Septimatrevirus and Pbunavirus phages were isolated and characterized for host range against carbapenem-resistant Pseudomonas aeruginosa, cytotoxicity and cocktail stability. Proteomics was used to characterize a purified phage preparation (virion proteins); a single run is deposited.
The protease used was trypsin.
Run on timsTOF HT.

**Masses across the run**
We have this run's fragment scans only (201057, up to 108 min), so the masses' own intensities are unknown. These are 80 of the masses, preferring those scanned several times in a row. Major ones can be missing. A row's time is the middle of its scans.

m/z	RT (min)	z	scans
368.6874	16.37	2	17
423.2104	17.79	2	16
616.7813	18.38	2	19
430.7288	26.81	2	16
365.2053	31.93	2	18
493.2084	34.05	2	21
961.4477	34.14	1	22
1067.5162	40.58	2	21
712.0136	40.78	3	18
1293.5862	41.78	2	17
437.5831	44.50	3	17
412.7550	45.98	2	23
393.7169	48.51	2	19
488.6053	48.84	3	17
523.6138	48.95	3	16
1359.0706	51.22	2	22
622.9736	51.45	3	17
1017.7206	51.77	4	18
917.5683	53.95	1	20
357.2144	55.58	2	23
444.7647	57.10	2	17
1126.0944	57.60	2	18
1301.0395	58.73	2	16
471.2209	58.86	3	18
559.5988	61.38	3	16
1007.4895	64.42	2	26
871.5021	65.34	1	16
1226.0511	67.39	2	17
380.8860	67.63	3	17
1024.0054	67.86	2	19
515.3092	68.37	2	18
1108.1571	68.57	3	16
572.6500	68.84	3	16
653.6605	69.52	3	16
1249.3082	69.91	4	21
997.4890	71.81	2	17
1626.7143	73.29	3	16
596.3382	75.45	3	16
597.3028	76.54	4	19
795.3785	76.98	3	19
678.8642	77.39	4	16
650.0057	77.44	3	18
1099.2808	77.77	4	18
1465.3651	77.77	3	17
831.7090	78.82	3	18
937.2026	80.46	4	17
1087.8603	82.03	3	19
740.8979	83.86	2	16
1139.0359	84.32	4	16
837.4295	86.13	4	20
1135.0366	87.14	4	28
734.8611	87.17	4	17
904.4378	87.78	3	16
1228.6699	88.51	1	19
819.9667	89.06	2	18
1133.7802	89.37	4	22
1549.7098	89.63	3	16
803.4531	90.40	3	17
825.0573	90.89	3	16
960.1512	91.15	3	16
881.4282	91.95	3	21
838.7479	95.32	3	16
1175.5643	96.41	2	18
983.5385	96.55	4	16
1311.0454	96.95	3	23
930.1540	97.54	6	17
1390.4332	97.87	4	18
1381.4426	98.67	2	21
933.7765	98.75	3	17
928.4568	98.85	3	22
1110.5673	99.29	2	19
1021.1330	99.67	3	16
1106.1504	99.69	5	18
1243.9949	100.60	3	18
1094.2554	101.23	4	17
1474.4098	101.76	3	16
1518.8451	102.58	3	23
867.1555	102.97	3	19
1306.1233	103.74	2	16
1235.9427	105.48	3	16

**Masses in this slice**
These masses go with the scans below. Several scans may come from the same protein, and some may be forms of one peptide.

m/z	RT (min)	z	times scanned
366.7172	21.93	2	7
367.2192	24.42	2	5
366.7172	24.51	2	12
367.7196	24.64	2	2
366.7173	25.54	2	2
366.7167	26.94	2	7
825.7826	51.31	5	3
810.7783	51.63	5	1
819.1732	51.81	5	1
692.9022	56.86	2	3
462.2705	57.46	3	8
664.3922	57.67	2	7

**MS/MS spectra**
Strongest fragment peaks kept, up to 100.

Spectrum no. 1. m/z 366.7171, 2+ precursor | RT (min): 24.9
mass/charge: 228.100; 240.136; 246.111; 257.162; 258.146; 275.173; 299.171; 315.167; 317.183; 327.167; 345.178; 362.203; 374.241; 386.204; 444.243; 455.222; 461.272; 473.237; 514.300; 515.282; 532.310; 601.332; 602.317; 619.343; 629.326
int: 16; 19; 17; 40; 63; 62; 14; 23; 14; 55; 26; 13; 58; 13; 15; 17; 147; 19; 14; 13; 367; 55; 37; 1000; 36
Peak identities: y2 +QK (275.173), y3 +V (374.241), y4 +S (461.272), y5 +A (532.310), y6 +S (619.343), y2-H2O (257.162), y2-NH3 (258.146), y4-NH3 (444.243), y5-H2O (514.300), y5-NH3 (515.282), y6-H2O (601.332), y6-NH3 (602.317), SAS-H2O internal (228.100), SAS internal (246.111), SVQ internal (315.167), SASV internal (345.178), ASVQ internal (386.204)
Hits:
1. LSASVQK [95%]
Source protein: Virion protein (A0A6M4B745, Pseudomonas phage Epa15)

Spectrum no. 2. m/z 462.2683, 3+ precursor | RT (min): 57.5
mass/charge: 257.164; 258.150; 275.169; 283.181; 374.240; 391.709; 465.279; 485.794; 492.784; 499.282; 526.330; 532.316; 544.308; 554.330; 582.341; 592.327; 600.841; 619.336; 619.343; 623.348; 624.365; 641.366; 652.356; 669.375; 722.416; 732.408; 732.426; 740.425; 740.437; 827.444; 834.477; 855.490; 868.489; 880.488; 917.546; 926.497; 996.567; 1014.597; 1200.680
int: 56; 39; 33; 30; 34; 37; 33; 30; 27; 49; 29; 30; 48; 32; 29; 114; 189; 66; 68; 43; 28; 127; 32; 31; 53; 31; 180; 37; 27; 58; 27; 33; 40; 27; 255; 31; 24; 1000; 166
Relative to scan 1, the neutral mass is about 652.36 Da heavier. The peaks in common include scan 1's y2, y3, y5 and y6.
Peak identities: y2 +QK (275.169), y3 +V (374.240), y5 +AS (532.316), y6 +S (619.343), y7 +L (732.426), y8 +K[+57.0215] (917.546), y9 +P (1014.597), y10 +W (1200.680), y10 2+ (600.841), y2-H2O (257.164), y2-NH3 (258.150), y9-NH3 2+ (499.282), y10-NH3 2+ (592.327), PK[+57.0215]LSA internal (554.330), LWPK[+57.0215] internal (582.341), PK[+57.0215]LSAS internal (641.366)
Hits:
1. ALWPK[+57.0215]LSASVQK [90%]
Source protein: Virion protein (A0A6M4B745, Pseudomonas phage Epa15)

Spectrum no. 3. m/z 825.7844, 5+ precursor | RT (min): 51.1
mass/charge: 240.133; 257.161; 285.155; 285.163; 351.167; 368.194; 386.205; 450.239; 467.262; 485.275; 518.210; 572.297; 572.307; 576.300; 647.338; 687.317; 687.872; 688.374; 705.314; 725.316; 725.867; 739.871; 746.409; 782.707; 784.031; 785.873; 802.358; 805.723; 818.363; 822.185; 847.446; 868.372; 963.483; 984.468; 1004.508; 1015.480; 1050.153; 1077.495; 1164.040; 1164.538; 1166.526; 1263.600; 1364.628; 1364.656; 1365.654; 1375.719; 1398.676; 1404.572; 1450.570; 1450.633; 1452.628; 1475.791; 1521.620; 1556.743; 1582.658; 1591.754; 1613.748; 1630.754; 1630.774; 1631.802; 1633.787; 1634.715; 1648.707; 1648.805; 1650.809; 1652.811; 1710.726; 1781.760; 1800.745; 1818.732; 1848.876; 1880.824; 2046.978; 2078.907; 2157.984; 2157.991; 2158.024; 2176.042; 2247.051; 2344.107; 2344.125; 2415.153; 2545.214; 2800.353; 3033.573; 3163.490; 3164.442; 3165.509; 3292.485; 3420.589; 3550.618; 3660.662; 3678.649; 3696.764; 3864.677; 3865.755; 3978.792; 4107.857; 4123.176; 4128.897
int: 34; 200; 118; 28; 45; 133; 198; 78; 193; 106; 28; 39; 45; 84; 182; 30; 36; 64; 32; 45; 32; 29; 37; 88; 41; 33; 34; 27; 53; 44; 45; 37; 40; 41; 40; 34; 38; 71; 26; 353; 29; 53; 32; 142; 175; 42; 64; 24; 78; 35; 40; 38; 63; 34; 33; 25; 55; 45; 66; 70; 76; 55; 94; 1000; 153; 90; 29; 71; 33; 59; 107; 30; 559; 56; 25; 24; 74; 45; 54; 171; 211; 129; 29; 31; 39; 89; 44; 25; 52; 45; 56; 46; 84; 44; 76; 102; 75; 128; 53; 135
Peak identities: y7 (746.409), y16 (1848.876), y18 +PT (2046.978), y19 +E (2176.042), y20 +A (2247.051), y21 +P (2344.107), y22 +A (2415.153), y22 3+ (805.723), y26 (2800.353), y29 +PEH (3163.490), y30 +E (3292.485), y31 +Q (3420.589), y33 +EE (3678.649), y35 +GE (3864.677), b6 (705.314), b13 (1582.658), b15 +GA (1710.726), b16 +A (1781.760), b19 +PAE (2078.907), b36 (3978.792), y2-H2O (257.161), y4-NH3 (386.205), y9-NH3 (963.483), y18-NH3 2+ (1015.480), y19-H2O (2157.991), y21-NH3 2+ (1164.040), y24-NH3 2+ (1263.600), y33-H2O (3660.662), parent-H2O 5+ (822.185), AAP internal (240.133)
Hits:
1. FLGEEEQEPEHQEGAAPAEPTDSEH[+57.0215]LTEHPTLEGAQK [15%]
2. FLGEEEQEPEHQEGAAPAEPTDSEHLTEH[+57.0215]PTLEGAQK [15%]
Positional isomers that this scan does not fully resolve.
Source protein: Virion protein (A0A6M4B745, Pseudomonas phage Epa15), if the peptide is right

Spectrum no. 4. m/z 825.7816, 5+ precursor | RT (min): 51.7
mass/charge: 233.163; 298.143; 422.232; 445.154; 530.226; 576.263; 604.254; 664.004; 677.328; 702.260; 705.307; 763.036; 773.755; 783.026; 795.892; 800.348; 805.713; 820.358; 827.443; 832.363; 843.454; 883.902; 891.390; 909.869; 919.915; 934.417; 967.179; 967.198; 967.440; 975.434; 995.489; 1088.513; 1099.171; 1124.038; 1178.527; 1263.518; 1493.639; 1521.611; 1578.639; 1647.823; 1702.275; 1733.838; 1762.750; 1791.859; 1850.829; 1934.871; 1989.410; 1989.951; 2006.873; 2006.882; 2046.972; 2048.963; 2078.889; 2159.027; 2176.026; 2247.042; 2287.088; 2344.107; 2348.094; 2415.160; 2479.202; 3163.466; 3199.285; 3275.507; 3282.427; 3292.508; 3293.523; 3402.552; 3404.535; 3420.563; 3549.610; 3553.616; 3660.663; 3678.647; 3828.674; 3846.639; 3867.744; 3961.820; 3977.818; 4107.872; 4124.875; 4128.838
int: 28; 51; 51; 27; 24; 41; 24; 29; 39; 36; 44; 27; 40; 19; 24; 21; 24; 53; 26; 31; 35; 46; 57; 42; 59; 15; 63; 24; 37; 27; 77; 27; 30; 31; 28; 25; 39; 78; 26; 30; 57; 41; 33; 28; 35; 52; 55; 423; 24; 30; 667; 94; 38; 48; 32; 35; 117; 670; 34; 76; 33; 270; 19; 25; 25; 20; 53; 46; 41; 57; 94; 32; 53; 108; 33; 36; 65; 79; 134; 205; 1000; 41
Peak identities: y8 (843.454), y8 2+ (422.232), y15 (1733.838), y18 +PTD (2046.972), y19 +E (2176.026), y19 2+ (1088.513), y20 +A (2247.042), y20 2+ (1124.038), y21 +P (2344.107), y22 +A (2415.160), y22 3+ (805.713), y29 (3163.466), y30 +E (3292.508), y31 +Q (3420.563), y32 +E (3549.610), y33 +E (3678.647), y36 +LGE (3977.818), y36 2+ (1989.410), b5 (576.263), b6 +E (705.307), b14 2+ (820.358), b16 2+ +AA (891.390), b18 2+ +PA (975.434), b19 +E (2078.889), b29 (3282.427), y19-NH3 (2159.027), y30-NH3 (3275.507), y31-H2O (3402.552), y31-NH3 2+ (1702.275), y33-H2O (3660.663), y35-H2O (3846.639), a2 (233.163), parent (4124.875), y30 iso1 (3293.523)
Hits:
1. FLGEEEQEPEHQEGAAPAEPTDSEHLTEH[+57.0215]PTLEGAQK [10%]
2. FLGEEEQEPEHQEGAAPAE[+57.0215]PTDSEHLTEHPTLEGAQK [10%]
3. FLGEEEQEPEHQEGAAPAEPTDSEH[+57.0215]LTEHPTLEGAQK [10%]
Positional isomers that this scan does not fully resolve.
Source protein: Virion protein (A0A6M4B745, Pseudomonas phage Epa15), if the peptide is right

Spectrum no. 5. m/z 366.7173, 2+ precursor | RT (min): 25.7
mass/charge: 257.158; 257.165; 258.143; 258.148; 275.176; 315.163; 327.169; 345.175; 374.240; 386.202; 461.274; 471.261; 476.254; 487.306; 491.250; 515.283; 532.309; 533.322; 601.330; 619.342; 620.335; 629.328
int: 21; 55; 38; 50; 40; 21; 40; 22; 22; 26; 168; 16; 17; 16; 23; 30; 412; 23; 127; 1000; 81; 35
The same precursor as scan 1. Shared peaks include scan 1's y3, y4, y5 and y6.
Peak identities: y3 +VQK (374.240), y4 +S (461.274), y5 +A (532.309), y6 +S (619.342), y2-NH3 (258.143), y5-NH3 (515.283), y6-H2O (601.330), SASV internal (345.175), ASVQ internal (386.202)
Hits:
1. LSASVQK [95%]
Source protein: Virion protein (A0A6M4B745, Pseudomonas phage Epa15)

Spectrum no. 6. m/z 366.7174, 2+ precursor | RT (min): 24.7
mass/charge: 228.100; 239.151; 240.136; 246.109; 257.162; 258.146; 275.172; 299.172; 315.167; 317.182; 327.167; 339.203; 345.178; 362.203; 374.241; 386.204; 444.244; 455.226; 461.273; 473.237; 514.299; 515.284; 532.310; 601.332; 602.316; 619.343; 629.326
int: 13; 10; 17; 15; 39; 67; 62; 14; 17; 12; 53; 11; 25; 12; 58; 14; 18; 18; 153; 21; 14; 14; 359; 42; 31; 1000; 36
Same precursor as scan 5. The peaks in common include scan 5's y3, y4, y5 and y6.
Peak identities: y2 +QK (275.172), y3 +V (374.241), y4 +S (461.273), y5 +A (532.310), y6 +S (619.343), y2-H2O (257.162), y2-NH3 (258.146), y4-NH3 (444.244), y5-H2O (514.299), y5-NH3 (515.284), y6-H2O (601.332), y6-NH3 (602.316), SAS-H2O internal (228.100), SAS internal (246.109), SVQ internal (315.167), SASV internal (345.178), ASVQ internal (386.204)
Hits:
1. LSASVQK [98%]
Source protein: Virion protein (A0A6M4B745, Pseudomonas phage Epa15)

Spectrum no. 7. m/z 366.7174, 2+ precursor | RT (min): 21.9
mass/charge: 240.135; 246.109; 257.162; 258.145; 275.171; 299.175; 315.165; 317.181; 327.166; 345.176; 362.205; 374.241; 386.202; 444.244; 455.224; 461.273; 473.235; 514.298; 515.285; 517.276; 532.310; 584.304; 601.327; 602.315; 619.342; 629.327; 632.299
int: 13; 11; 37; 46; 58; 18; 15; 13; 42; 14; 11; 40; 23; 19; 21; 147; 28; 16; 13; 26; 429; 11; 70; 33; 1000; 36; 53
Same precursor as scan 6, but 3 min earlier. Shared peaks include that scan's y2, y3, y4, y5 and y6.
Peak identities: y2 +QK (275.171), y3 +V (374.241), y4 +S (461.273), y5 +A (532.310), y6 +S (619.342), y2-H2O (257.162), y2-NH3 (258.145), y4-NH3 (444.244), y5-H2O (514.298), y5-NH3 (515.285), y6-H2O (601.327), y6-NH3 (602.315), SAS internal (246.109), SVQ internal (315.165), SASV internal (345.176), ASVQ internal (386.202)
Hits:
1. LSASVQK [98%]
Source protein: Virion protein (A0A6M4B745, Pseudomonas phage Epa15)

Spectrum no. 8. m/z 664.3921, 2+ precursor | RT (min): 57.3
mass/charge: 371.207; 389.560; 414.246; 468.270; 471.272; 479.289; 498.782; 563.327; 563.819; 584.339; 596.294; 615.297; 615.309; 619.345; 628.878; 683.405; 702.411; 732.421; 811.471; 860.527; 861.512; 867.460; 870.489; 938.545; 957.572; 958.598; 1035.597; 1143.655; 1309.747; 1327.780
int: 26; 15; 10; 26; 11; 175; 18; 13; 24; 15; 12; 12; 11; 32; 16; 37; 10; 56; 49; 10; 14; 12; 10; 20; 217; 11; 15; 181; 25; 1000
Relative to scan 2, this peptide measures about 57.01 Da lighter. The peaks in common include that scan's y6 and y7. Shifted by that mass: that scan's y8 to 860.527, y9 to 957.572, y10 to 1143.655.
Peak identities: y6 (619.345), y7 +L (732.421), y8 +K (860.527), y9 +P (957.572), y9 2+ (479.289), y10 +W (1143.655), y11 2+ +L (628.878), b3 +ALW (371.207), y10-H2O 2+ (563.327), y10-NH3 2+ (563.819), b10-H2O (1035.597), parent (1327.780), PKLSAS internal (584.339)
Hits:
1. ALWPKLSASVQK [99%]
Source protein: Virion protein (A0A6M4B745, Pseudomonas phage Epa15)

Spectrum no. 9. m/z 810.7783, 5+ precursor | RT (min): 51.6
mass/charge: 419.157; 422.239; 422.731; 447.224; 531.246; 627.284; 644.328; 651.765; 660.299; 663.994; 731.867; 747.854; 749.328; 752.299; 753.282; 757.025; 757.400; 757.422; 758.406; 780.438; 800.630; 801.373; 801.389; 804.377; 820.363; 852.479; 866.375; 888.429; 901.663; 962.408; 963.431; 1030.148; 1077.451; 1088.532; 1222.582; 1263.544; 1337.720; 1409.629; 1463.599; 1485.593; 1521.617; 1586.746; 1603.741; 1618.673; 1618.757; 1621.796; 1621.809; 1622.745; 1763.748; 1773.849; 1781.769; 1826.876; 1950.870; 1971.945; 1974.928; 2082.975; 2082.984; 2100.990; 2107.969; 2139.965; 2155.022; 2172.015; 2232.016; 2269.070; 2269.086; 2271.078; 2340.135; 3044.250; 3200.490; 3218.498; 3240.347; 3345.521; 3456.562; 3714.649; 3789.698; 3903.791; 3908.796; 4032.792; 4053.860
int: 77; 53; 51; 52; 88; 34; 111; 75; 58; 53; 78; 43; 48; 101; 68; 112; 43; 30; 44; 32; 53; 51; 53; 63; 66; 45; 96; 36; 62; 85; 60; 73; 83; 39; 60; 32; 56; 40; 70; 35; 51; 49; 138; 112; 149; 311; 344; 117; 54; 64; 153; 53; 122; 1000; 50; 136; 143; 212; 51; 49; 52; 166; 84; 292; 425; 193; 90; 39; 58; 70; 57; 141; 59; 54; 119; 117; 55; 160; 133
Peak identities: none
Hits: unassigned

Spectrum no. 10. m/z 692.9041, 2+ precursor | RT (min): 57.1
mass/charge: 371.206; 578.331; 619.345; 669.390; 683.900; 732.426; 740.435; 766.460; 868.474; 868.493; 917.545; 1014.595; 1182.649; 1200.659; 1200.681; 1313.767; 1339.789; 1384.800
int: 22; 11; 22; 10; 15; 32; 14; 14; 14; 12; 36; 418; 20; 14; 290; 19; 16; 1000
Same neutral mass as scan 2, at another charge and at about the same time. The peaks in common include that scan's y6, y7, y8, y9 and y10.
Peak identities: y6 (619.345), y7 +L (732.426), y8 +K[+57.0215] (917.545), y9 +P (1014.595), y10 +W (1200.681), y11 +L (1313.767), b3 +ALW (371.206), b6 +PK[+57.0215]L (766.460), y10-H2O (1182.649), parent-H2O 2+ (683.900), parent (1384.800)
Hits:
1. ALWPK[+57.0215]LSASVQK [90%]
Source protein: Virion protein (A0A6M4B745, Pseudomonas phage Epa15)

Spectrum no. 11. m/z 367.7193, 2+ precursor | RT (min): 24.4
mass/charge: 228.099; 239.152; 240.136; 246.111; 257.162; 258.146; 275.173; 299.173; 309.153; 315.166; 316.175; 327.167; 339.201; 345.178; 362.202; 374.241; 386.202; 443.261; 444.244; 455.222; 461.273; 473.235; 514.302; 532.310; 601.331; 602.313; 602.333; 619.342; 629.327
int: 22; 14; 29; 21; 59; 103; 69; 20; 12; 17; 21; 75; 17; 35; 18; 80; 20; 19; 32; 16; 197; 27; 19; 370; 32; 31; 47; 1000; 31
Peak identities: y2 +QK (275.173), y3 +V (374.241), y4 +S (461.273), y5 +A (532.310), y6 +S (619.342), y2-H2O (257.162), y2-NH3 (258.146), y4-H2O (443.261), y4-NH3 (444.244), y5-H2O (514.302), y6-H2O (601.331), y6-NH3 (602.313), SAS-H2O internal (228.099), SAS internal (246.111), SVQ internal (315.166), SASV internal (345.178), ASVQ internal (386.202), y6-H2O iso1 (602.333)
Hits:
1. LSASVQK with an M+2 precursor [99%]
Source protein: Virion protein (A0A6M4B745, Pseudomonas phage Epa15)

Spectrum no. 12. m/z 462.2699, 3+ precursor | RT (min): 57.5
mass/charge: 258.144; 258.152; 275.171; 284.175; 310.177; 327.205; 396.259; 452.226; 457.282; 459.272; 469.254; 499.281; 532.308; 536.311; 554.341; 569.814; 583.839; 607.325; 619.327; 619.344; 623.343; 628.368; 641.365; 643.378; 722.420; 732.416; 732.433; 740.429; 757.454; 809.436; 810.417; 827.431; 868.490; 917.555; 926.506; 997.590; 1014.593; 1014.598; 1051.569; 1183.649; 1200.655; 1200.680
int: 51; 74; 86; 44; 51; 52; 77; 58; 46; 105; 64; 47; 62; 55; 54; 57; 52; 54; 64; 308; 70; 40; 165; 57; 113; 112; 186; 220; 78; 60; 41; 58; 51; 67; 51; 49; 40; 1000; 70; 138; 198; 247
Same precursor as scan 2 and at about the same time. The peaks in common include that scan's y2, y5, y6, y7, y8, y9 and y10.
Peak identities: y2 +QK (275.171), y5 +ASV (532.308), y6 +S (619.344), y6 2+ (310.177), y7 +L (732.433), y8 +K[+57.0215] (917.555), y8 2+ (459.272), y9 +P (1014.593), y10 +W (1200.680), y2-NH3 (258.144), y9-NH3 (997.590), y9-NH3 2+ (499.281), y10-NH3 (1183.649), PK[+57.0215]L internal (396.259), K[+57.0215]LSA internal (457.282), PK[+57.0215]LSAS internal (641.365)
Hits:
1. ALWPK[+57.0215]LSASVQK [90%]
Source protein: Virion protein (A0A6M4B745, Pseudomonas phage Epa15)

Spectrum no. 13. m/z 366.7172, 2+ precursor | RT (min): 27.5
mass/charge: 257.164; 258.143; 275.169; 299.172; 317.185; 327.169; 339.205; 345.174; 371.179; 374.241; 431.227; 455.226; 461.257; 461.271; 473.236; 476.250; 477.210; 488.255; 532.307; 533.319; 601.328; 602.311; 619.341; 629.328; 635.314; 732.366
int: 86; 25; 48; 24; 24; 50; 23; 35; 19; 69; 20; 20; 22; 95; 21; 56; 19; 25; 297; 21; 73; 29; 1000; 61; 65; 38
Same precursor as scan 1, but 3 min later. The peaks in common include scan 1's y2, y3, y4, y5 and y6.
Peak identities: y2 +QK (275.169), y3 +V (374.241), y4 +S (461.271), y5 +A (532.307), y6 +S (619.341), y2-NH3 (258.143), y6-H2O (601.328), y6-NH3 (602.311), SASV internal (345.174)
Hits:
1. LSASVQK [95%]
Source protein: Virion protein (A0A6M4B745, Pseudomonas phage Epa15)

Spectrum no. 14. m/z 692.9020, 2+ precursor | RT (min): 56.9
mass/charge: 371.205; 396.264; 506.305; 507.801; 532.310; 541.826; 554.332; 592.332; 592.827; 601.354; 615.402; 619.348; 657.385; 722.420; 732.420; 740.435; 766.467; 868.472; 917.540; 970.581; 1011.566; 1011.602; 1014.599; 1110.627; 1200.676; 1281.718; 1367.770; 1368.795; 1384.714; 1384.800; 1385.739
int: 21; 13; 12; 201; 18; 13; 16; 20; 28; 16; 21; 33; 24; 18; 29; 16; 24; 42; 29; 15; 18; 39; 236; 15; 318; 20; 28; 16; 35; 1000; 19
The same neutral mass as scan 12, at another charge. Shared peaks include that scan's y5, y6, y7, y8, y9 and y10.
Peak identities: y5 (532.310), y6 +S (619.348), y7 +L (732.420), y8 +K[+57.0215] (917.540), y9 +P (1014.599), y9 2+ (507.801), y10 +W (1200.676), y11 2+ +L (657.385), b3 +ALW (371.205), b6 +PK[+57.0215]L (766.467), b9 +SAS (1011.566), b10 +V (1110.627), y10-NH3 2+ (592.332), parent (1384.800), PK[+57.0215]L internal (396.264), PK[+57.0215]LSA internal (554.332)
Hits:
1. ALWPK[+57.0215]LSASVQK [90%]
Source protein: Virion protein (A0A6M4B745, Pseudomonas phage Epa15)

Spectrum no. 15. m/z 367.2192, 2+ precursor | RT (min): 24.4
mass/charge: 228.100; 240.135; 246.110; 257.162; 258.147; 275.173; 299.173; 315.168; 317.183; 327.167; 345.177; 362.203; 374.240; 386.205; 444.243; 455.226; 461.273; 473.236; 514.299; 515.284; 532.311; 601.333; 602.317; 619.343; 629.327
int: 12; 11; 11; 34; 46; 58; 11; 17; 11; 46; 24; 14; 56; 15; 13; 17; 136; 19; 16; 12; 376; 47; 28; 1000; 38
Peak identities: y2 +QK (275.173), y3 +V (374.240), y4 +S (461.273), y5 +A (532.311), y6 +S (619.343), y2-H2O (257.162), y2-NH3 (258.147), y4-NH3 (444.243), y5-H2O (514.299), y5-NH3 (515.284), y6-H2O (601.333), y6-NH3 (602.317), SAS-H2O internal (228.100), SAS internal (246.110), SVQ internal (315.168), SASV internal (345.177), ASVQ internal (386.205)
Hits:
1. LSASVQK with an M+1 precursor [99%]
Source protein: Virion protein (A0A6M4B745, Pseudomonas phage Epa15)

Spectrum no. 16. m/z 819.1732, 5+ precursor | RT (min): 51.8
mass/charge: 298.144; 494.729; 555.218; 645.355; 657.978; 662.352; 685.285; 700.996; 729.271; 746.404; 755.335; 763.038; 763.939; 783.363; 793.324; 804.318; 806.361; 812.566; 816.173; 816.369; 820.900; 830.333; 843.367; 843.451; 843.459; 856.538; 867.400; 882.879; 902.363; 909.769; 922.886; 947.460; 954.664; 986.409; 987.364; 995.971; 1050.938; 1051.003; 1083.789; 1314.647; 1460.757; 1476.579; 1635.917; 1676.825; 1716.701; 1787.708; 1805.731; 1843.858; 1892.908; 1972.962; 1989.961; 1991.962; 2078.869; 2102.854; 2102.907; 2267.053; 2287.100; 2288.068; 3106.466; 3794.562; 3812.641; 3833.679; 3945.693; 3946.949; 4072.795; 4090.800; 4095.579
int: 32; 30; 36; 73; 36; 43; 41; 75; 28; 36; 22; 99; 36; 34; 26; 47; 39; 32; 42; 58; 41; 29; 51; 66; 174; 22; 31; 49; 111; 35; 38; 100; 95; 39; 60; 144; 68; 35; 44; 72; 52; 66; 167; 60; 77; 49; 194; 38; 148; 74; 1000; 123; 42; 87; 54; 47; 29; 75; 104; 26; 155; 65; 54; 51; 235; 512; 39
Peak identities: y6 (645.355), y7 +T (746.404), y8 +P (843.459), y12 2+ (662.352), y13 +H (1460.757), y15 +SE (1676.825), y17 +TD (1892.908), y18 +P (1989.961), y21 +PAE (2287.100), y21 3+ (763.038), y29 (3106.466), b6 (729.271), b16 (1805.731), b19 +PAE (2102.854), b29 3+ (1083.789), b36 (3945.693), y18-NH3 (1972.962), y19-H2O 2+ (1051.003), b15-H2O (1716.701), b16-H2O (1787.708), PAE internal (298.144)
Hits:
1. FLGEEEQEPEHQEGAAPAEPTDSEHLTEHPTLEGAQK and an aluminium ion in place of three protons (+23.958 Da), position not fixed by the fragments [40%]
Source protein: Virion protein (A0A6M4B745, Pseudomonas phage Epa15), if the peptide is right

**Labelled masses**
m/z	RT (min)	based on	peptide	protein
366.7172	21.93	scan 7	LSASVQK	Virion protein (A0A6M4B745)
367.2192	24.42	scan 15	LSASVQK with an M+1 precursor	Virion protein (A0A6M4B745)
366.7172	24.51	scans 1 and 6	LSASVQK	Virion protein (A0A6M4B745)
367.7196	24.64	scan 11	LSASVQK with an M+2 precursor	Virion protein (A0A6M4B745)
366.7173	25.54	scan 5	LSASVQK	Virion protein (A0A6M4B745)
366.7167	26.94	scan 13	LSASVQK	Virion protein (A0A6M4B745)
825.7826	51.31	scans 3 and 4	FLGEEEQEPEHQEGAAPAEPTDSEH[+57.0215]LTEHPTLEGAQK (only a guess)	Virion protein (A0A6M4B745), if the peptide is right
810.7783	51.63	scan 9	no label	-
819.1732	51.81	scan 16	FLGEEEQEPEHQEGAAPAEPTDSEHLTEHPTLEGAQK + an aluminium ion in place of three protons (+23.958 Da) (site open) (only a guess)	Virion protein (A0A6M4B745), if the peptide is right
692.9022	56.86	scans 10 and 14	ALWPK[+57.0215]LSASVQK	Virion protein (A0A6M4B745)
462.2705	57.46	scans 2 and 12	ALWPK[+57.0215]LSASVQK	Virion protein (A0A6M4B745)
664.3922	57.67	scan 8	ALWPKLSASVQK	Virion protein (A0A6M4B745)

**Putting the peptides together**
- Scans 1, 2, 5, 6, 7, 8, 10, 11, 12, 13, 14 and 15: 2 peptides of Virion protein (A0A6M4B745, Pseudomonas phage Epa15). These scans cover residues 222-233 of its 477 residues. Scans 3, 4 and 16 may belong here too.